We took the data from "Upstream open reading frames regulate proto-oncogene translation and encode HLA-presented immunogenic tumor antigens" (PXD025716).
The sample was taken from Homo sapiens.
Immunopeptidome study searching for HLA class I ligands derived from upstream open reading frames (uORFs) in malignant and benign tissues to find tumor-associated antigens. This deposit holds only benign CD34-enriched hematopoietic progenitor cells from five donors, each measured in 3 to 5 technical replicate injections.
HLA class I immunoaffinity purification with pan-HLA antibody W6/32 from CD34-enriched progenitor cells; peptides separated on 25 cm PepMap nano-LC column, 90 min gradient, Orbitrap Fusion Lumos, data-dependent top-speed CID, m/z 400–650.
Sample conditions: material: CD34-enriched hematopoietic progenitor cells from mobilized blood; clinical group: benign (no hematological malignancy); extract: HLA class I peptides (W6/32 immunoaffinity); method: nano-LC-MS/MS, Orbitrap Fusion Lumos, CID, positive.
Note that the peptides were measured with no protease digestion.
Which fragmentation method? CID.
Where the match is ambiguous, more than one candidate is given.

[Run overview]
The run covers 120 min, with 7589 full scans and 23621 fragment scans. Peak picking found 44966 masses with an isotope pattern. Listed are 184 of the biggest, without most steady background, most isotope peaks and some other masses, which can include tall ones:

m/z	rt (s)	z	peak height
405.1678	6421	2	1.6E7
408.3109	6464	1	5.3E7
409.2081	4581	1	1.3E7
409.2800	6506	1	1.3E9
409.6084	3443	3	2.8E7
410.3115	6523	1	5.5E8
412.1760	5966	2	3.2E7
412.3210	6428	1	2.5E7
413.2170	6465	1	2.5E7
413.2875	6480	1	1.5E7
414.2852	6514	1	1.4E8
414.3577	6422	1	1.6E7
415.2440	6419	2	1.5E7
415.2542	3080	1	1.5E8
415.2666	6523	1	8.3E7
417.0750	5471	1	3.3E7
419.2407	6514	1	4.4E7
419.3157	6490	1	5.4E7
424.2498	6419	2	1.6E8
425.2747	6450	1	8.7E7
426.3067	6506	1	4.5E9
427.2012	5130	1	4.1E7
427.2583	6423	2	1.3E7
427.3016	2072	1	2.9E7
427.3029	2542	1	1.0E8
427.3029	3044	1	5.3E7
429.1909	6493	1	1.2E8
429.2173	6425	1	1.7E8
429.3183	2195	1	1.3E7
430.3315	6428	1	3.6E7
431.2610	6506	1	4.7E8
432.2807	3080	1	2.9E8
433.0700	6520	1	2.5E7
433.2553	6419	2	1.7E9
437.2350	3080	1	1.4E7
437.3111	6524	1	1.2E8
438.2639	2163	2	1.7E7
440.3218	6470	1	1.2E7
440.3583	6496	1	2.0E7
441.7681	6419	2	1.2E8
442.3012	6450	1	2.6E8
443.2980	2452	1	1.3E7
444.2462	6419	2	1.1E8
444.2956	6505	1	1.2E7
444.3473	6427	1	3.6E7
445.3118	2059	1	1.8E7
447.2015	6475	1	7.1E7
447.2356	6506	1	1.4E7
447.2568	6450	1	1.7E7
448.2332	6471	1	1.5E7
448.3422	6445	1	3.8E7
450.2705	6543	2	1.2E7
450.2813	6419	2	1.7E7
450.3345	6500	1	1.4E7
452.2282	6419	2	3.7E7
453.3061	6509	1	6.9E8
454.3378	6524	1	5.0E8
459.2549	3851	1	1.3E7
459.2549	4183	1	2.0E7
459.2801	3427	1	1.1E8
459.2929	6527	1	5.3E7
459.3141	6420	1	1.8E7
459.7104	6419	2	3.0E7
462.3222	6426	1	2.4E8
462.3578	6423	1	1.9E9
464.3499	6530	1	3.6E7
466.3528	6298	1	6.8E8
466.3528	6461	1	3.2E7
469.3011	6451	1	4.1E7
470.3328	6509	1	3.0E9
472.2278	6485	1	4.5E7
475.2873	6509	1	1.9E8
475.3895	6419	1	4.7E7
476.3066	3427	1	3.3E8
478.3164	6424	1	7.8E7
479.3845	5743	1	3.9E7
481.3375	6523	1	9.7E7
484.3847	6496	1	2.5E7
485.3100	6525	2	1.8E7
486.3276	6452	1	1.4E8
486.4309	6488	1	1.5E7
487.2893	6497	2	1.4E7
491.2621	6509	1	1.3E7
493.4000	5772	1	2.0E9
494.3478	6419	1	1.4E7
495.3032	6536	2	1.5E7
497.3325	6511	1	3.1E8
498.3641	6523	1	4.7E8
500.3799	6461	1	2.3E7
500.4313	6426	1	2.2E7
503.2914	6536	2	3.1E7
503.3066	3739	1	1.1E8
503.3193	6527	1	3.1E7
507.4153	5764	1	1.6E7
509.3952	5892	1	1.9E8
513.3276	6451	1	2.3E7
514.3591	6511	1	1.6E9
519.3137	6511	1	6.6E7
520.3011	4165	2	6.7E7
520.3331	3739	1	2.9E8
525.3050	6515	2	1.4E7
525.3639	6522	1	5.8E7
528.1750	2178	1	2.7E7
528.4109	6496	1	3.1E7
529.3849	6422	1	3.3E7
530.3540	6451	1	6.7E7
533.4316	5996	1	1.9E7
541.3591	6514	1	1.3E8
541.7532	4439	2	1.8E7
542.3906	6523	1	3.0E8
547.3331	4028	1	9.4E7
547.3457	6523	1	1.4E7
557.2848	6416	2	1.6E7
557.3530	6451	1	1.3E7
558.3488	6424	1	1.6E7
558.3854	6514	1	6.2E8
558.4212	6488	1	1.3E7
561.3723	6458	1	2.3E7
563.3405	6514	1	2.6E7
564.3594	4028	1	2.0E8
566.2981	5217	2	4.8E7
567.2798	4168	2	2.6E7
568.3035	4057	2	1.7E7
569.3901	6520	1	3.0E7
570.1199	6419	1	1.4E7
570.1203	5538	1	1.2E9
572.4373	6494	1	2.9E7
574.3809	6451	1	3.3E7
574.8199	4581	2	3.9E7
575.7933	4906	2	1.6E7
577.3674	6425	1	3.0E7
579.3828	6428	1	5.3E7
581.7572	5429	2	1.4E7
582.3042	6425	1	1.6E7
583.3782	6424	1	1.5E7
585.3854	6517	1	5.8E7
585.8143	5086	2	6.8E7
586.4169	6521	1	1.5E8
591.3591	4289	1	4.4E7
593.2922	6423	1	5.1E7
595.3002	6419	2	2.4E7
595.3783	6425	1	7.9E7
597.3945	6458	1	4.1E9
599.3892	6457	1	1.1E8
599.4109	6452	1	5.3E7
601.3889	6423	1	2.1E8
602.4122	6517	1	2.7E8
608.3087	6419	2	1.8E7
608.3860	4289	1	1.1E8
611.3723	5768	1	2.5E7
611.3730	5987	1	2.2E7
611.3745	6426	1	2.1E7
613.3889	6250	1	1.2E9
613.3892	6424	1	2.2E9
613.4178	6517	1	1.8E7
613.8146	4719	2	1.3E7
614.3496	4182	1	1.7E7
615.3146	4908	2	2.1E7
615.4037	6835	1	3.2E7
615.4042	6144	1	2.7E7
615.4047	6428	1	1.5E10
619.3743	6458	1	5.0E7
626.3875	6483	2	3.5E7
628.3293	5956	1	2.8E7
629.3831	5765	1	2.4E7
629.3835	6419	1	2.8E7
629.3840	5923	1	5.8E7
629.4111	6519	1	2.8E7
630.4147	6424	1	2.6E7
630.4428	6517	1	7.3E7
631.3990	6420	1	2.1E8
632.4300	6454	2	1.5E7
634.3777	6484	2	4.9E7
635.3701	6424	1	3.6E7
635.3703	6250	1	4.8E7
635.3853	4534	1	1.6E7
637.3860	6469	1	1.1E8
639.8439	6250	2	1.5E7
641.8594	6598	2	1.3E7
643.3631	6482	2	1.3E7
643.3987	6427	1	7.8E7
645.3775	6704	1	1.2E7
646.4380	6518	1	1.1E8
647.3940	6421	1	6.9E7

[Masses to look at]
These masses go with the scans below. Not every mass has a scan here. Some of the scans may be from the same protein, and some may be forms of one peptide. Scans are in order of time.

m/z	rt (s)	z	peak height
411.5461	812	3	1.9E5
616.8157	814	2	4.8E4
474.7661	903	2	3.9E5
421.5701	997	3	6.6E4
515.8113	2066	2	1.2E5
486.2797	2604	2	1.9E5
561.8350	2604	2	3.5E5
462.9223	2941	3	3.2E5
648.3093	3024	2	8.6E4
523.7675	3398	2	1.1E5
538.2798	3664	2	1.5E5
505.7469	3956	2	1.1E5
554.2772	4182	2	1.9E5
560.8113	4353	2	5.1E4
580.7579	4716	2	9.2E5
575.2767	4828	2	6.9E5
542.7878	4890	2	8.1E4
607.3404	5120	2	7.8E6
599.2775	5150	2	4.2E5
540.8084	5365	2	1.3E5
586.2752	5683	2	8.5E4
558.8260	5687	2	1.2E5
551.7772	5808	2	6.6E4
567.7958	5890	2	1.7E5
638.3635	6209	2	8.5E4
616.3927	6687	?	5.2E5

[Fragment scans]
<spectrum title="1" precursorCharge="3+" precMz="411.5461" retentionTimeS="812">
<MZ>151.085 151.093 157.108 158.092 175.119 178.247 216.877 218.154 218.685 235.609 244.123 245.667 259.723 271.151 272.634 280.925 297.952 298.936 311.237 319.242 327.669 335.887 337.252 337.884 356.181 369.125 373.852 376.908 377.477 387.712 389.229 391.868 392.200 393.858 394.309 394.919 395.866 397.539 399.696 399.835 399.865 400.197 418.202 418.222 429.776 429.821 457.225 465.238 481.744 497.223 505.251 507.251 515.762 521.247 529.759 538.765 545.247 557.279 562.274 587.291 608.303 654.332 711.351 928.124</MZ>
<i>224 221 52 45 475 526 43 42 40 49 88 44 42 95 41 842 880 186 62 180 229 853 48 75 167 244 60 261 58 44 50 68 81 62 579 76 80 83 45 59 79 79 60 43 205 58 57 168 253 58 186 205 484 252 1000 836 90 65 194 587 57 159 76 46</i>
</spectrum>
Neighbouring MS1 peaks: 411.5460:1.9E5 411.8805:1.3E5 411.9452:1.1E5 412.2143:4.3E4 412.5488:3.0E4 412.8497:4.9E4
Proposed peptide: RNFSGPRNER (0.99)
Protein: Protein PRRC2C (PRRC2C, Q9Y520)
Annotation: 529.759 (b9(2+)) | 538.765 (y9(2+)) | 175.119 (y1) | 481.744 (y8(2+)) | 521.247 (b9-NH3(2+)) | 327.669 (y5-NH3(2+)) | 562.274 (b5) | 505.251 (b4) | 465.238 (b8(2+)) | 356.181 (y6-NH3(2+)) | 654.332 (y5-NH3) | 271.151 (b2) | 545.247 (b5-NH3) | 244.123 (b4-H2O(2+)) | 400.197 (y3-H2O) | 711.351 (y6-NH3) | 557.279 (y4-NH3) | 418.202 (y3) | 157.108 (y1-H2O) | 399.696 (y7-NH3(2+)) | 158.092 (y1-NH3) | 418.222 (b3) | 272.634 (b5-H2O(2+))

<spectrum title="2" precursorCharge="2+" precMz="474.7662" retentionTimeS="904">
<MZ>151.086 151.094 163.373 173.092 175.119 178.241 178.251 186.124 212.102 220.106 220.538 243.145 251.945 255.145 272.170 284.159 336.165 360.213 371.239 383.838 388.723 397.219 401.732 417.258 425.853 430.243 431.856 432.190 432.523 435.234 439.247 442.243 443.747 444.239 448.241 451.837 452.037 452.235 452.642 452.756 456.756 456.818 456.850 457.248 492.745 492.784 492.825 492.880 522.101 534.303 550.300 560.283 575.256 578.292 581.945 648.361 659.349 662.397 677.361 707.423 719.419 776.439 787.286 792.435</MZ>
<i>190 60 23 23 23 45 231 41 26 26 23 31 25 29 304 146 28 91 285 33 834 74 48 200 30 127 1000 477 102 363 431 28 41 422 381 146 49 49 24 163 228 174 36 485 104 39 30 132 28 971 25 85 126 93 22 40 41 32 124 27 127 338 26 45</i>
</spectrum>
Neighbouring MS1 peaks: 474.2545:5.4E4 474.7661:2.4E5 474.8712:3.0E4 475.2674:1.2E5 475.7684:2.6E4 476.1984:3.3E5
Proposed peptide: ATGGKYVPR (0.99)
Protein: Tubulin beta chain (TUBB, P07437) (or a close relative)
Annotation: 534.303 (y4) | 388.723 (y7(2+)) | 439.247 (y8(2+)) | 776.439 (y7) | 272.170 (y2) | 371.239 (y3) | 430.243 (y8-H2O(2+)) | 719.419 (y6) | 677.361 (b7) | 578.292 (b6) | 360.213 (y6(2+)) | 560.283 (b6-H2O) | 397.219 (b5-H2O) | 659.349 (b7-H2O) | 186.124 (int. GK) | 662.397 (y5) | 243.145 (int. GGK) | 255.145 (y2-NH3) | 212.102 (b3-H2O) | 550.300 (a6) | 173.092 (b2) | 175.119 (y1)

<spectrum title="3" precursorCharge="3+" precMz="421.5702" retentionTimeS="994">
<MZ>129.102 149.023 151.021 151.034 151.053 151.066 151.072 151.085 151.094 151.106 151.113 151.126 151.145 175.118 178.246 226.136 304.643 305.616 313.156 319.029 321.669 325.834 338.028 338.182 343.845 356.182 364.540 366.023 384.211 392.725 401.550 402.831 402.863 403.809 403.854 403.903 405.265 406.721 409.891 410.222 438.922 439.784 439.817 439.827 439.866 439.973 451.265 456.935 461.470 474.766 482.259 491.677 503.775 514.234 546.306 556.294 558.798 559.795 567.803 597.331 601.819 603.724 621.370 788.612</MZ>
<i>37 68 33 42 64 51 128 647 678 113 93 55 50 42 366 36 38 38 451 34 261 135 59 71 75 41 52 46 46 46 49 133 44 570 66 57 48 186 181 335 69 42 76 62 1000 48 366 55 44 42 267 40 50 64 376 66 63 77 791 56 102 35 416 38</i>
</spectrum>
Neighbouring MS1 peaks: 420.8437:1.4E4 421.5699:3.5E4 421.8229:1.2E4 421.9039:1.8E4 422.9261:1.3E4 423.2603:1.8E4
Proposed peptide: KQRNDGIIYR (0.99)
Protein: Adhesion G-protein coupled receptor G6 (ADGRG6, Q86SQ4)
Annotation: 567.803 (y9(2+)) | 313.156 (b5-NH3(2+)) | 621.370 (y5) | 451.265 (y3) | 321.669 (b5(2+)) | 406.721 (b7(2+)) | 338.182 (y2) | 514.234 (int. QRND) | 558.798 (y9-H2O(2+)) | 503.775 (y8(2+)) | 175.118 (y1) | 226.136 (y3(2+))

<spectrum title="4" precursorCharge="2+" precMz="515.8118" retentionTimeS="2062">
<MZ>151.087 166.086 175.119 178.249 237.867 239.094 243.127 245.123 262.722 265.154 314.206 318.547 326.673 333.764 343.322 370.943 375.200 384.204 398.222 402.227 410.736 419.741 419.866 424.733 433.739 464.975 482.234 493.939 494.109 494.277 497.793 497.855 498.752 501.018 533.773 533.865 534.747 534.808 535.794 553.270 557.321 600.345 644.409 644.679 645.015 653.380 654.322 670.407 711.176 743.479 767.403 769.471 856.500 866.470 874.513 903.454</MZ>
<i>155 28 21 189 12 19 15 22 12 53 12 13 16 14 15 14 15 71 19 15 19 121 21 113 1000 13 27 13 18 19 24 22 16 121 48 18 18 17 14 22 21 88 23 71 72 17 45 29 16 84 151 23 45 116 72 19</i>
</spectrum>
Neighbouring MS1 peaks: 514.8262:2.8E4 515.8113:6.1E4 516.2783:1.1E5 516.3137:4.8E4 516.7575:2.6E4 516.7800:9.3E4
Proposed peptide: RMVAVLVSR (0.90)
Protein: Protein YIPF3 (YIPF3, Q9GZM5)
Annotation: 743.479 (y7) | 874.513 (y8) | 856.500 (b8) | 670.407 (b6) | 769.471 (b7) | 644.409 (y6) | 245.123 (y2-NH3) | 175.119 (y1) | 557.321 (b5) | 653.380 (b6-NH3)

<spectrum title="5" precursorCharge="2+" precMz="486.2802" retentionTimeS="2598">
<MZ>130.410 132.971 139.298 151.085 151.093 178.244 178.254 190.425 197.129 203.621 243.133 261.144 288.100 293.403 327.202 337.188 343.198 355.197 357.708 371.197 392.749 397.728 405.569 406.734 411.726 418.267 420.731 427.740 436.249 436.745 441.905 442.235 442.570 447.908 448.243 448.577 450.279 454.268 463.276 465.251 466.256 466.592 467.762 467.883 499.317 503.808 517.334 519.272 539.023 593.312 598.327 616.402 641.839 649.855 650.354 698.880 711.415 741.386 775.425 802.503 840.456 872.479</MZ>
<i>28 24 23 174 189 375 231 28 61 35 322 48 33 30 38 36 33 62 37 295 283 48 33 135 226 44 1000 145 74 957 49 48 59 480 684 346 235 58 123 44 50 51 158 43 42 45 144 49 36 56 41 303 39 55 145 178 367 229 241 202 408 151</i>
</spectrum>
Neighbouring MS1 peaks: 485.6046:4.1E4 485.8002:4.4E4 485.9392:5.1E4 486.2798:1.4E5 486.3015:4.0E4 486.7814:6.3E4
Proposed peptide: VPTRGSLEL (0.90)
Annotation: 420.731 (b8(2+)) | 436.745 (y8(2+)) | 840.456 (b8) | 711.415 (b7) | 243.133 (y2-H2O) | 775.425 (y7) | 411.726 (b8-H2O(2+)) | 872.479 (y8) | 427.740 (y8-H2O(2+)) | 197.129 (b2) | 261.144 (y2) | 598.327 (b6)

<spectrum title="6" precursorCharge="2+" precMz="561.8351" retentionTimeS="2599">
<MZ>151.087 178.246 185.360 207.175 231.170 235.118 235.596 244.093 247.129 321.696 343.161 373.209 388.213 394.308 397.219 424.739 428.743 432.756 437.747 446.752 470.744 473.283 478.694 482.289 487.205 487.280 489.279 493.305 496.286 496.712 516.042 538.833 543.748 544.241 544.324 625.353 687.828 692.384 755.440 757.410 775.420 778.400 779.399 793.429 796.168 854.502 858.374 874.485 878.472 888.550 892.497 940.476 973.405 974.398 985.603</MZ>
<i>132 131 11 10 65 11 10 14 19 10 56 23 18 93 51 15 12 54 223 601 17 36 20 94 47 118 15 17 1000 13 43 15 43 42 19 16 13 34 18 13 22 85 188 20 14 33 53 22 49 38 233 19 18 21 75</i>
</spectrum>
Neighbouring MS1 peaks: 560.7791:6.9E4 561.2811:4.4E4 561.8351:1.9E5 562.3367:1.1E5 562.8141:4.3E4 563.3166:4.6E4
Proposed peptide: HPRTSITVVL (0.99)
Protein: Exosome complex component RRP46 (EXOSC5, Q9NQT4)
Annotation: 496.286 (b9(2+)) | 446.752 (b8(2+)) | 892.497 (b8) | 437.747 (b8-H2O(2+)) | 487.280 (b9-H2O(2+)) | 985.603 (y9) | 231.170 (y2) | 397.219 (b7(2+)) | 888.550 (y8) | 692.384 (b6) | 373.209 (b3-H2O) | 775.420 (b7-H2O) | 874.485 (b8-H2O) | 793.429 (b7) | 388.213 (b7-H2O(2+)) | 493.305 (y9(2+)) | 235.118 (b2)

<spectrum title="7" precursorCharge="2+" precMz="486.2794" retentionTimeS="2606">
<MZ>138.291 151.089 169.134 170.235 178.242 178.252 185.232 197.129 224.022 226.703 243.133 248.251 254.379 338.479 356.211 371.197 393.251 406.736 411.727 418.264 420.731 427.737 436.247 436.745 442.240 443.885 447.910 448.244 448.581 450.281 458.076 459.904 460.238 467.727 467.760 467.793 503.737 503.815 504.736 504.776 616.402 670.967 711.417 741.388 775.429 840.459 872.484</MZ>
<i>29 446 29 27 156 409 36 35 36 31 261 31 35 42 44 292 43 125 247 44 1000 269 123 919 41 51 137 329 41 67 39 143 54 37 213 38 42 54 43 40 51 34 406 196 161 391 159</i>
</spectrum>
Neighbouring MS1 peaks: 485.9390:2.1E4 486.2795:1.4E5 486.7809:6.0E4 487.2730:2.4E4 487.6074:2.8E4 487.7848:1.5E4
Same precursor as scan 5 and at about the same time. Shared peaks include scan 5's b2, b7, b8, b8(2+), y7, y8 and y8(2+).
Proposed peptide: VPTRGSLEL (0.85)
Annotation: 420.731 (b8(2+)) | 436.745 (y8(2+)) | 711.417 (b7) | 840.459 (b8) | 427.737 (y8-H2O(2+)) | 243.133 (y2-H2O) | 411.727 (b8-H2O(2+)) | 775.429 (y7) | 872.484 (y8) | 356.211 (b7(2+)) | 197.129 (b2) | 169.134 (a2)

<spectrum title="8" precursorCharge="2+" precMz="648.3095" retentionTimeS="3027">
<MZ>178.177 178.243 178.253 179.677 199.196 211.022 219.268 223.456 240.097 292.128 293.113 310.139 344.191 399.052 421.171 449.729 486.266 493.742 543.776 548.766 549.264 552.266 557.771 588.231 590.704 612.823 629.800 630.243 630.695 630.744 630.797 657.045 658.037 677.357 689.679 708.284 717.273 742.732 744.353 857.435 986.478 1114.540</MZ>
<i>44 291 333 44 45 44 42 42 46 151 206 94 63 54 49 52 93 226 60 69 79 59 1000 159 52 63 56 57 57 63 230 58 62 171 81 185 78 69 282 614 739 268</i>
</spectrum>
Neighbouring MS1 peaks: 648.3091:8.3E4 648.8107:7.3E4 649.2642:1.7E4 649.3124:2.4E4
Proposed peptide: SEIREELEQY (0.99)
Protein: DNA-directed RNA polymerase I subunit RPA1 (POLR1A, O95602)
Annotation: 557.771 (b9(2+)) | 986.478 (b8) | 857.435 (b7) | 744.353 (b6) | 1114.540 (b9) | 493.742 (b8(2+)) | 293.113 (y2-NH3) | 292.128 (y2-H2O) | 310.139 (y2) | 486.266 (b4) | 549.264 (b9-NH3(2+)) | 548.766 (b9-H2O(2+)) | 552.266 (y4) | 421.171 (y3-H2O)

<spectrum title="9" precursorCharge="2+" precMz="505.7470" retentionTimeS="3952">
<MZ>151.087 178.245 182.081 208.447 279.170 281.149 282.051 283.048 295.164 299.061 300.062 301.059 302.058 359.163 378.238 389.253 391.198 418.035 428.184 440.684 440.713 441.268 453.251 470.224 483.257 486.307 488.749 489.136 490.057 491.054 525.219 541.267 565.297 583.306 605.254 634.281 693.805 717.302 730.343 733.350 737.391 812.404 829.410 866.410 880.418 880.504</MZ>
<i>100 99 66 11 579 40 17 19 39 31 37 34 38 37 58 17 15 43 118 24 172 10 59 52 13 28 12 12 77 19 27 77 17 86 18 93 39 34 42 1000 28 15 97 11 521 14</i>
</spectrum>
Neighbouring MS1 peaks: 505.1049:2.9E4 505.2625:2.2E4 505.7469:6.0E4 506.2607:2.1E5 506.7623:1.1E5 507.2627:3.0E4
Proposed peptide: ADSPVLM[Oxidation]VY (0.99)
Protein: Heterogeneous nuclear ribonucleoprotein L (HNRNPL, P14866)
Annotation: 428.184 (y3) | 829.410 (b8) | 583.306 (b6) | 541.267 (y4) | 182.081 (y1) | 470.224 (b5) | 730.343 (b7) | 281.149 (y2) | 737.391 (y6) | 565.297 (b6-H2O)
Likely also present: KFDDGAVFL (2+), giving 279.170 (y2) | 378.238 (y3) | 391.198 (b3) | 634.281 (b6) | 733.350 (b7) | 880.418 (b8)

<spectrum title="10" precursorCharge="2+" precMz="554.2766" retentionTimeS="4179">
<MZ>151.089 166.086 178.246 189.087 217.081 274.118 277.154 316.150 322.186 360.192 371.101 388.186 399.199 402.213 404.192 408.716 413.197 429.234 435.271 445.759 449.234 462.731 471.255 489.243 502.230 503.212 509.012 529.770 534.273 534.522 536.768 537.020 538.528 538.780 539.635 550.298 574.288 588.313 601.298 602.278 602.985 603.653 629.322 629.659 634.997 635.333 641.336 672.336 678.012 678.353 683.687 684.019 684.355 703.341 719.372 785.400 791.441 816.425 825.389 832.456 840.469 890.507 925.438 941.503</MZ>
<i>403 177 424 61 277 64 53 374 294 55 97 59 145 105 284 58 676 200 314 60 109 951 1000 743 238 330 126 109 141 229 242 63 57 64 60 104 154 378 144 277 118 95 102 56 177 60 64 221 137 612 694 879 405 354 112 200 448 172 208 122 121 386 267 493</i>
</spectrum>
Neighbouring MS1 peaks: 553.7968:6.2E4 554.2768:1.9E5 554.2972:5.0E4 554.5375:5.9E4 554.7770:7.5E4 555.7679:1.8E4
Proposed peptide: QYIDVSHVF (0.99)
Protein: DNA-binding protein RFX2 (RFX2, P48378)
Annotation: 462.731 (b8-H2O(2+)) | 489.243 (y4) | 413.197 (b7-H2O(2+)) | 588.313 (y5) | 703.341 (y6) | 503.212 (b4-NH3) | 602.278 (b5-NH3) | 925.438 (b8-NH3) | 502.230 (b4-H2O) | 825.389 (b7-H2O) | 166.086 (y1) | 816.425 (y7) | 601.298 (b5-H2O) | 402.213 (y3) | 274.118 (b2-H2O) | 388.186 (b3-NH3) | 408.716 (y7(2+))
Likely also present: SEVLQDLRF (2+), giving 217.081 (b2) | 316.150 (b3) | 322.186 (y2) | 429.234 (b4) | 435.271 (y3) | 550.298 (y4) | 678.353 (y5) | 785.400 (b7) | 791.441 (y6) | 890.507 (y7) | 941.503 (b8)

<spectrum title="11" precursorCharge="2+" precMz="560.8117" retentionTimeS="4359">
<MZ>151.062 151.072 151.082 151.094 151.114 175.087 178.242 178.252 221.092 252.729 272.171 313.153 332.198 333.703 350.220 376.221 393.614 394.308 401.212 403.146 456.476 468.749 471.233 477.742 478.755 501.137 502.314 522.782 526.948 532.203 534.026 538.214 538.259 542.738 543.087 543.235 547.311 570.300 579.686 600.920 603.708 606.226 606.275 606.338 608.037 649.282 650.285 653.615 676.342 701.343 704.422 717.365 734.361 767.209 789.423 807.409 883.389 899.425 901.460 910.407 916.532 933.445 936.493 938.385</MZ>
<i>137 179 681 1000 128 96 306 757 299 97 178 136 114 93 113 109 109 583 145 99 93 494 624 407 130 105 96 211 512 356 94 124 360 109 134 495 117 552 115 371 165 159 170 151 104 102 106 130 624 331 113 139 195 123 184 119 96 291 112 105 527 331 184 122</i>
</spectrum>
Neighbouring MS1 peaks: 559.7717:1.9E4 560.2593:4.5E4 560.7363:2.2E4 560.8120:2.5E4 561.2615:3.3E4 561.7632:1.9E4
Proposed peptide: ALFLFQEPR (0.90)
Protein: Protein TASOR (TASOR, Q9UK61)
Annotation: 676.342 (y5) | 468.749 (y7(2+)) | 789.423 (y6) | 936.493 (y7) | 272.171 (y2) | 401.212 (y3) | 332.198 (b3)

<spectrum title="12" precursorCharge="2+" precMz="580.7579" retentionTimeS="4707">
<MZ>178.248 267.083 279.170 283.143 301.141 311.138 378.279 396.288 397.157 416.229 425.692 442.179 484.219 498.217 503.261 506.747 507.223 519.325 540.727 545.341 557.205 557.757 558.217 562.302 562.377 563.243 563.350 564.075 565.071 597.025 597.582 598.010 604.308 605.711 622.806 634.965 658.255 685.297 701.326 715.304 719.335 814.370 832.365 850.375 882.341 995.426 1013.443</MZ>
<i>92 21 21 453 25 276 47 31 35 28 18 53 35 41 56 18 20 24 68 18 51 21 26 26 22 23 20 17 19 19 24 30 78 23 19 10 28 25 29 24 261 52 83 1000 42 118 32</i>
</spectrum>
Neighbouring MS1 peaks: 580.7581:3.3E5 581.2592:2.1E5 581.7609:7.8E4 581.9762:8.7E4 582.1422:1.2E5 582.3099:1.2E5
Proposed peptide: FYMDTSHLF (0.99)
Protein: Protein PRRC2C (PRRC2C, Q9Y520)
Annotation: 850.375 (y7) | 283.143 (a2) | 311.138 (b2) | 719.335 (y6) | 995.426 (b8) | 832.365 (y7-H2O) | 604.308 (y5) | 503.261 (y4) | 442.179 (b3) | 557.205 (b4) | 882.341 (b7) | 498.217 (b8(2+)) | 1013.443 (y8) | 701.326 (y6-H2O) | 416.229 (y3) | 658.255 (b5) | 279.170 (y2) | 507.223 (y8(2+)) | 425.692 (y7(2+))

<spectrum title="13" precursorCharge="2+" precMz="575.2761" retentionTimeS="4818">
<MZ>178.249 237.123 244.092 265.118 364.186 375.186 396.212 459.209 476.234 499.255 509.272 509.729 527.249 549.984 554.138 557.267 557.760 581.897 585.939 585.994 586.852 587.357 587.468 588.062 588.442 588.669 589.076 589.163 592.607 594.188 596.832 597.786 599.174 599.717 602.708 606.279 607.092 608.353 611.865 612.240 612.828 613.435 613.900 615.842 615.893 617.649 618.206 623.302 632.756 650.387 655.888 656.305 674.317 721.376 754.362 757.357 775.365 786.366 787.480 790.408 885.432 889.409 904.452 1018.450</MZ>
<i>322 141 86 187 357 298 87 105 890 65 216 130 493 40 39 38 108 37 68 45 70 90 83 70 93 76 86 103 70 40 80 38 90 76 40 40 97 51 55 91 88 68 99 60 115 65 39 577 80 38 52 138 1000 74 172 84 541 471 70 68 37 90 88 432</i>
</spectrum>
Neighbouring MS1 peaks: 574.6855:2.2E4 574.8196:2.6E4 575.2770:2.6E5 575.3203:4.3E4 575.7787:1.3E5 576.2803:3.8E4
Proposed peptide: TYVYFTNEL (0.99)
Protein: Tumor necrosis factor ligand superfamily member 10 (TNFSF10, P50591)
Annotation: 674.317 (b5) | 476.234 (y4) | 623.302 (y5) | 775.365 (b6) | 527.249 (b4) | 786.366 (y6) | 1018.450 (b8) | 364.186 (b3) | 375.186 (y3) | 265.118 (b2) | 237.123 (a2) | 656.305 (b5-H2O) | 459.209 (y4-NH3) | 889.409 (b7) | 244.092 (int. NE) | 757.357 (b6-H2O) | 499.255 (a4) | 606.279 (y5-NH3) | 885.432 (y7)

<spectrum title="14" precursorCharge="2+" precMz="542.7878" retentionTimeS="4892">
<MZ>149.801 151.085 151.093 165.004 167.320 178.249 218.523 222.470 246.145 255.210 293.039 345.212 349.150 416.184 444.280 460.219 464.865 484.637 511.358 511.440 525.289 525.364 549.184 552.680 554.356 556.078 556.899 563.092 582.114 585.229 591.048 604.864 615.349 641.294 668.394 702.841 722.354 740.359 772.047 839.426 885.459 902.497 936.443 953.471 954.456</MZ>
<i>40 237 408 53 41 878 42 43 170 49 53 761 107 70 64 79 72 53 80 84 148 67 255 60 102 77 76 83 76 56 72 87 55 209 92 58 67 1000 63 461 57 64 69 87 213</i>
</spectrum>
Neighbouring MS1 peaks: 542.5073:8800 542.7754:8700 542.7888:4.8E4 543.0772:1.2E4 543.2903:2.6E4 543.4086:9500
Proposed peptide: NYTVYVVNI (0.99)
Protein: Adhesion G-protein coupled receptor G6 (ADGRG6, Q86SQ4)
Annotation: 740.359 (b6) | 345.212 (y3) | 839.426 (b7) | 641.294 (b5) | 246.145 (y2) | 953.471 (b8) | 460.219 (b4-H2O) | 936.443 (b8-NH3) | 722.354 (b6-H2O) | 444.280 (y4)

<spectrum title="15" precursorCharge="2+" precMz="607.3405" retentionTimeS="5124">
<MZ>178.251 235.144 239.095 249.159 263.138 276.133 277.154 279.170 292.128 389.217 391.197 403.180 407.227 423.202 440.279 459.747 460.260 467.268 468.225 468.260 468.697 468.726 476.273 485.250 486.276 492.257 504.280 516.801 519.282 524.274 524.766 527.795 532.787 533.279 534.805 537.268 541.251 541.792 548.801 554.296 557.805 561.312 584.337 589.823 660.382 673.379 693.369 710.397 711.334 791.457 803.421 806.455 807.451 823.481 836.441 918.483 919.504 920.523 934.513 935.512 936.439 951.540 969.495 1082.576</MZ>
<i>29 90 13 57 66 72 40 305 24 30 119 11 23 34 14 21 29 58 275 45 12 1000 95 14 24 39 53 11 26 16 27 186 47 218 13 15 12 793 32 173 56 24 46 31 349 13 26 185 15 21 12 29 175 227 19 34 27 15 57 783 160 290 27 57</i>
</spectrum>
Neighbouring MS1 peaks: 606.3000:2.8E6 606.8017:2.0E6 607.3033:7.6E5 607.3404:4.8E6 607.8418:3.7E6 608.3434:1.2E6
Proposed peptide: VYQLRFQFL (0.99)
Protein: DNA-directed RNA polymerase I subunit RPA1 (POLR1A, O95602)
Annotation: 541.792 (b8(2+)) | 935.512 (b7) | 660.382 (b5) | 279.170 (y2) | 951.540 (y7) | 823.481 (y6) | 533.279 (b8-NH3(2+)) | 710.397 (y5) | 807.451 (b6) | 554.296 (y4) | 391.197 (b3) | 476.273 (y7(2+)) | 235.144 (a2) | 276.133 (int. FQ) | 263.138 (b2) | 1082.576 (b8) | 934.513 (y7-NH3) | 557.805 (y8(2+)) | 504.280 (b4) | 532.787 (b8-H2O(2+)) | 468.260 (b7(2+)) | 423.202 (int. FQF) | 918.483 (b7-NH3) | 389.217 (y3-H2O) | 806.455 (y6-NH3) | 693.369 (y5-NH3) | 292.128 (int. YQ) | 561.312 (int. YQLR) | 407.227 (y3) | 459.747 (b7-NH3(2+)) | 537.268 (y4-NH3)

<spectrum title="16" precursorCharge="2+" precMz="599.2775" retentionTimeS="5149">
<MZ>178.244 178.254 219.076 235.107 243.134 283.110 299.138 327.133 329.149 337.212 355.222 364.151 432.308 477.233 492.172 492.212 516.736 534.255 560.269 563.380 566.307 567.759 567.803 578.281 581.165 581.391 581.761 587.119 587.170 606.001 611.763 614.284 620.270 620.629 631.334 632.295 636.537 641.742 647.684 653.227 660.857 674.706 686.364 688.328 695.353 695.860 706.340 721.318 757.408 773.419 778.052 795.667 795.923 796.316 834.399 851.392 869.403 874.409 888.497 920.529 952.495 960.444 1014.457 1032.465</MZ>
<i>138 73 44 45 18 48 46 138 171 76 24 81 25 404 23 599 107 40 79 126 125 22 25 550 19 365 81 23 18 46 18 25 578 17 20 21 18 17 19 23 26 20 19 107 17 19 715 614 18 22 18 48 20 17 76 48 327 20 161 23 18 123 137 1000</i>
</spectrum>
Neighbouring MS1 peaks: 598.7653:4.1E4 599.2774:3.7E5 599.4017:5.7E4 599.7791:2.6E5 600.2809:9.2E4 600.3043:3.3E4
Proposed peptide: AYELTQYYF (0.99)
Protein: Protein TASOR (TASOR, Q9UK61)
Annotation: 1032.465 (b8) | 706.340 (b6) | 721.318 (y5) | 492.212 (y3) | 620.270 (y4) | 578.281 (b5) | 477.233 (b4) | 869.403 (b7) | 329.149 (y2) | 327.133 (int. YY) | 1014.457 (b8-H2O) | 688.328 (b6-H2O) | 364.151 (b3) | 560.269 (b5-H2O) | 834.399 (y6) | 851.392 (b7-H2O) | 299.138 (int. YY-CO) | 235.107 (b2) | 243.134 (int. EL)

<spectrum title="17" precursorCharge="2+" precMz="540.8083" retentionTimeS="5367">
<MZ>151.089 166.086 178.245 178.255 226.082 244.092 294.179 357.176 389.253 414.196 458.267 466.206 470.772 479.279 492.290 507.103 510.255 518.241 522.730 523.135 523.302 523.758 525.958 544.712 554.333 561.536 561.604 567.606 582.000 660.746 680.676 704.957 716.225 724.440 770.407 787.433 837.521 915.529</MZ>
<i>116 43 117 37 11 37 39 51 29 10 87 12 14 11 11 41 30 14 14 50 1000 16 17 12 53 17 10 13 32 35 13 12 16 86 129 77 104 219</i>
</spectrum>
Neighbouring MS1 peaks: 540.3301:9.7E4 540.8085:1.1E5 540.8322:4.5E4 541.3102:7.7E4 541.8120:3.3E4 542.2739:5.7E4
Proposed peptide: NELGLFLKF (0.99)
Protein: Islet cell autoantigen 1-like protein (ICA1L, Q8NDH6)
Annotation: 915.529 (b8) | 770.407 (b7-NH3) | 837.521 (y7) | 458.267 (b8(2+)) | 724.440 (y6) | 787.433 (b7) | 554.333 (y4) | 357.176 (b3) | 166.086 (y1) | 294.179 (y2) | 244.092 (b2) | 510.255 (b5-NH3) | 389.253 (y3-H2O) | 226.082 (b2-H2O) | 414.196 (b4)

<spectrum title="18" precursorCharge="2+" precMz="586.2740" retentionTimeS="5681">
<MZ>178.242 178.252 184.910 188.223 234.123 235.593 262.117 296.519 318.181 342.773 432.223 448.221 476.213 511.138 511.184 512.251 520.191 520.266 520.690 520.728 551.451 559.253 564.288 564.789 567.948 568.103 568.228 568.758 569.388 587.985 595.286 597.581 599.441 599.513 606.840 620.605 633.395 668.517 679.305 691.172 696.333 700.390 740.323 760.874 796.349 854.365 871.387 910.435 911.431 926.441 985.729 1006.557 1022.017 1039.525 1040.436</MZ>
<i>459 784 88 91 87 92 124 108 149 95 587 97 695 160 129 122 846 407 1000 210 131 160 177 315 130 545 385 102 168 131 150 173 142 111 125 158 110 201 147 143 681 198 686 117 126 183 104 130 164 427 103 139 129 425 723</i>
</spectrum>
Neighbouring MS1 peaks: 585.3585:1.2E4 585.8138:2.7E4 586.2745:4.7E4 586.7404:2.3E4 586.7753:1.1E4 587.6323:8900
Proposed peptide: NFDVTYNWI (0.99)
Protein: Endoplasmic reticulum resident protein 44 (ERP44, Q9BS26)
Annotation: 1040.436 (b8) | 476.213 (b4) | 740.323 (b6) | 696.333 (y5) | 432.223 (y3) | 854.365 (b7) | 559.253 (b5-H2O) | 595.286 (y4) | 318.181 (y2) | 679.305 (y5-NH3) | 910.435 (y7) | 262.117 (b2) | 448.221 (a4) | 234.123 (a2)

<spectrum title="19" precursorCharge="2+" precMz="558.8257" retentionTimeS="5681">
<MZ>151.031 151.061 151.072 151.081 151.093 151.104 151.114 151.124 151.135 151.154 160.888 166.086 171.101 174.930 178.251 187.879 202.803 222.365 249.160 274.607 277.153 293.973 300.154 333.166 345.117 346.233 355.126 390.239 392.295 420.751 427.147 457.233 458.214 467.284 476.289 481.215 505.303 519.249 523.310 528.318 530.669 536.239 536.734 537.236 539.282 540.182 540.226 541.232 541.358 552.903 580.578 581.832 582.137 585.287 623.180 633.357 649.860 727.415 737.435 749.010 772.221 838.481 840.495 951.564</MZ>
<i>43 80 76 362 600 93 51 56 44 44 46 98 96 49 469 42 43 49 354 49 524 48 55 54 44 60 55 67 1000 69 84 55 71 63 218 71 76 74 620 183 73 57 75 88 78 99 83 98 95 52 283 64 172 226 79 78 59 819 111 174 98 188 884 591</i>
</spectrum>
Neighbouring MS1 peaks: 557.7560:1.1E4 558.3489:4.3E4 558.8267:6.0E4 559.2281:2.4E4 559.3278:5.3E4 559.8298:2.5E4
Proposed peptide: LYLPHLTLF (0.99)
Protein: Protein CLN8 (CLN8, Q9UBY8)
Annotation: 840.495 (y7) | 727.415 (y6) | 951.564 (b8) | 277.153 (b2) | 249.160 (a2) | 476.289 (b8(2+)) | 838.481 (b7) | 737.435 (b6) | 166.086 (y1) | 420.751 (y7(2+)) | 390.239 (b3) | 467.284 (b8-H2O(2+))

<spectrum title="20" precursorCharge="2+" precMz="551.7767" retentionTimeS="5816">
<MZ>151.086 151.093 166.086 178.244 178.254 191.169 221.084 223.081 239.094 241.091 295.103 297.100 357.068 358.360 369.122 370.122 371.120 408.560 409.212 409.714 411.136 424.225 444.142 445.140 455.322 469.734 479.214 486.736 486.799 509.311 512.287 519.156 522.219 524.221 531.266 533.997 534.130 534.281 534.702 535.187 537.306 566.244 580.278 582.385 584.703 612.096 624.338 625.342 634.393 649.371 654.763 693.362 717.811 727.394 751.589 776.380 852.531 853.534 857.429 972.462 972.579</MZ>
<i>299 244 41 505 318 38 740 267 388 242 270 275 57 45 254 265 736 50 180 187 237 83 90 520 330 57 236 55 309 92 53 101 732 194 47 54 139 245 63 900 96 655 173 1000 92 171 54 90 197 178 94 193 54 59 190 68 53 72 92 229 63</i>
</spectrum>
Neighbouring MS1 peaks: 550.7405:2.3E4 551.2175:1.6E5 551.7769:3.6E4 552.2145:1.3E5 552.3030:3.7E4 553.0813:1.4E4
Proposed peptide: FYLISPSEF (0.90)
Protein: LLGL scribble cell polarity complex component 2 (LLGL2, Q6P1M3) (or a close relative)
Annotation: 566.244 (y5) | 479.214 (y4) | 537.306 (b4) | 509.311 (a4) | 424.225 (b3) | 624.338 (b5) | 166.086 (y1)

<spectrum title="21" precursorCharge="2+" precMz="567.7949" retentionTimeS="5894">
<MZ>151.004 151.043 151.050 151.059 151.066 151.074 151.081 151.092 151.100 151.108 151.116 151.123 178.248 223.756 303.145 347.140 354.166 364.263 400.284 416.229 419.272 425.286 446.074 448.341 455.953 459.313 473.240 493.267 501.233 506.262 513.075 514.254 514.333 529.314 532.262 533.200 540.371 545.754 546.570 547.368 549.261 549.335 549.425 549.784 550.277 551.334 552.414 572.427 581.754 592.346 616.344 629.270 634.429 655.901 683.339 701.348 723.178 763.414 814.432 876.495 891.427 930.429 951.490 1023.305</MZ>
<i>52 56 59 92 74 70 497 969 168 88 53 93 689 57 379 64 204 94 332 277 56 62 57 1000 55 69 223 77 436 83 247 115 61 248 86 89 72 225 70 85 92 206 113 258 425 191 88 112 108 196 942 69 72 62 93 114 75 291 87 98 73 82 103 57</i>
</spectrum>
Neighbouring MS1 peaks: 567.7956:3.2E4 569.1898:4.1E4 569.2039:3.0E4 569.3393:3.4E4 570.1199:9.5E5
Proposed peptide: EELFSLLHF (0.99)
Protein: Chromodomain-helicase-DNA-binding protein 9 (CHD9, Q3L8U1) (or a close relative)
Annotation: 616.344 (y5) | 501.233 (b4-H2O) | 303.145 (y2) | 763.414 (y6) | 416.229 (y3) | 529.314 (y4) | 354.166 (b3-H2O) | 701.348 (b6-H2O) | 951.490 (b8-H2O) | 876.495 (y7) | 814.432 (b7-H2O)

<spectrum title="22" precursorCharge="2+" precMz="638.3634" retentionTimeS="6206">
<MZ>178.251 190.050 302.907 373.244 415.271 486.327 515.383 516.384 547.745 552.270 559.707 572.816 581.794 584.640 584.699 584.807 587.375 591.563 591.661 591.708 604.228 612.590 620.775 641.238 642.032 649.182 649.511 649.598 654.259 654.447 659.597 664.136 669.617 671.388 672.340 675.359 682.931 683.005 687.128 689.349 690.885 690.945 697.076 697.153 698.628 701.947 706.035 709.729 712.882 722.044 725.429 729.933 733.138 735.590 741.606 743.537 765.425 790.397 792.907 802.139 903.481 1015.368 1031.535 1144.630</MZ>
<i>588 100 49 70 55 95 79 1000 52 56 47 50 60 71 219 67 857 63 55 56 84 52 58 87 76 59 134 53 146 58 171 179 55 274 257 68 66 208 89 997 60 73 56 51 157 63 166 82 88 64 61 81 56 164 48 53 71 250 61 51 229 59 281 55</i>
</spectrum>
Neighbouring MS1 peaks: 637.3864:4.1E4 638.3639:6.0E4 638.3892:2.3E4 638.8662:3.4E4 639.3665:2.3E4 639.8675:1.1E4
Proposed peptide: VYPTDLTLQLL (0.99)
Protein: SH3 domain and tetratricopeptide repeat-containing protein 1 (SH3TC1, Q8TE82)
Annotation: 689.349 (b6) | 587.375 (y5) | 1031.535 (b9) | 790.397 (b7) | 903.481 (b8) | 486.327 (y4) | 373.244 (y3) | 1144.630 (b10)

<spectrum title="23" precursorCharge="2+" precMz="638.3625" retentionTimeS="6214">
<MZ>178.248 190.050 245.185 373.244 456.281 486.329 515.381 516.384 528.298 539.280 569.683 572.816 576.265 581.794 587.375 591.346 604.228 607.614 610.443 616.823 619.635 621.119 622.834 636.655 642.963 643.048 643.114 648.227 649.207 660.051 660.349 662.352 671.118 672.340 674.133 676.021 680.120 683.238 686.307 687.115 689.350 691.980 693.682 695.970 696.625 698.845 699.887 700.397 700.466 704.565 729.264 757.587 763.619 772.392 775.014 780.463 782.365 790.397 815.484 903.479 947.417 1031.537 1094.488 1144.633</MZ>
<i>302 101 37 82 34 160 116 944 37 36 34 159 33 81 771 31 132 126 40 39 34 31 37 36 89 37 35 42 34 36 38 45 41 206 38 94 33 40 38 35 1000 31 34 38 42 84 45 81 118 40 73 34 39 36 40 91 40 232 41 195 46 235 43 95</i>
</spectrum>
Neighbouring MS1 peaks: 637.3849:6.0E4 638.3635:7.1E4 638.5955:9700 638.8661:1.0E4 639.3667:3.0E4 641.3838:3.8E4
Same precursor as scan 22 and at about the same time. Shared peaks include that scan's b6, b7, b8, b9, b10, y3, y4 and y5.
Proposed peptide: VYPTDLTLQLL (0.99)
Protein: SH3 domain and tetratricopeptide repeat-containing protein 1 (SH3TC1, Q8TE82)
Annotation: 689.350 (b6) | 587.375 (y5) | 1031.537 (b9) | 790.397 (b7) | 903.479 (b8) | 486.329 (y4) | 700.466 (y6) | 1144.633 (b10) | 373.244 (y3) | 815.484 (y7) | 245.185 (y2) | 772.392 (b7-H2O) | 456.281 (int. LTLQ) | 576.265 (b5)

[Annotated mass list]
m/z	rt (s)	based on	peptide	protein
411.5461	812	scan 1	RNFSGPRNER	PRRC2C
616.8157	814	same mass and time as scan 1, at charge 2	RNFSGPRNER	PRRC2C
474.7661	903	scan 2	ATGGKYVPR	TUBB (or a close relative)
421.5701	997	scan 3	KQRNDGIIYR	ADGRG6
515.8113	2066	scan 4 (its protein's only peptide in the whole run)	RMVAVLVSR	YIPF3 (rests on one peptide)
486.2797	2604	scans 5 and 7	VPTRGSLEL	-
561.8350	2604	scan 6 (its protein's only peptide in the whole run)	HPRTSITVVL	EXOSC5 (rests on one peptide)
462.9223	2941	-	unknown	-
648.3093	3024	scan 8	SEIREELEQY	POLR1A
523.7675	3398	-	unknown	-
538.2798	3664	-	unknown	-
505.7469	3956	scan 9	ADSPVLM[Oxidation]VY	HNRNPL
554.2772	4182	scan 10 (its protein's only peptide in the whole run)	QYIDVSHVF	RFX2 (rests on one peptide)
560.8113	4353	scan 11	ALFLFQEPR	TASOR
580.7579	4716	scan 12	FYMDTSHLF	PRRC2C
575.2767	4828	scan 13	TYVYFTNEL	TNFSF10
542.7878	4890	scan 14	NYTVYVVNI	ADGRG6
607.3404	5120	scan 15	VYQLRFQFL	POLR1A
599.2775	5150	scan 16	AYELTQYYF	TASOR
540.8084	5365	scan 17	NELGLFLKF	ICA1L
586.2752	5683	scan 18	NFDVTYNWI	ERP44
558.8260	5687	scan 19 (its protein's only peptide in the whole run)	LYLPHLTLF	CLN8 (rests on one peptide)
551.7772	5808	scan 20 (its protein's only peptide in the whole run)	FYLISPSEF	LLGL2 (or a close relative) (rests on one peptide)
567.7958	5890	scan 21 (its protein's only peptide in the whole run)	EELFSLLHF	CHD9 (or a close relative) (rests on one peptide)
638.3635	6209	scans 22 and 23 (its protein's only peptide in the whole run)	VYPTDLTLQLL	SH3TC1 (rests on one peptide)
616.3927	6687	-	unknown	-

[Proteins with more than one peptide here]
- Scans 1 and 12: 2 peptides of Protein PRRC2C (PRRC2C, Q9Y520). These scans cover residues 1565-1574 and 2390-2398 of its 2896 residues.
- Scans 3 and 14: 2 peptides of Adhesion G-protein coupled receptor G6 (ADGRG6, Q86SQ4). These scans cover residues 404-413 and 445-453 of its 1221 residues.
- Scans 8 and 15: 2 peptides of DNA-directed RNA polymerase I subunit RPA1 (POLR1A, O95602). These scans cover residues 155-164 and 1314-1322 of its 1720 residues.
- Scans 11 and 16: 2 peptides of Protein TASOR (TASOR, Q9UK61). These scans cover residues 294-302 and 492-500 of its 1670 residues.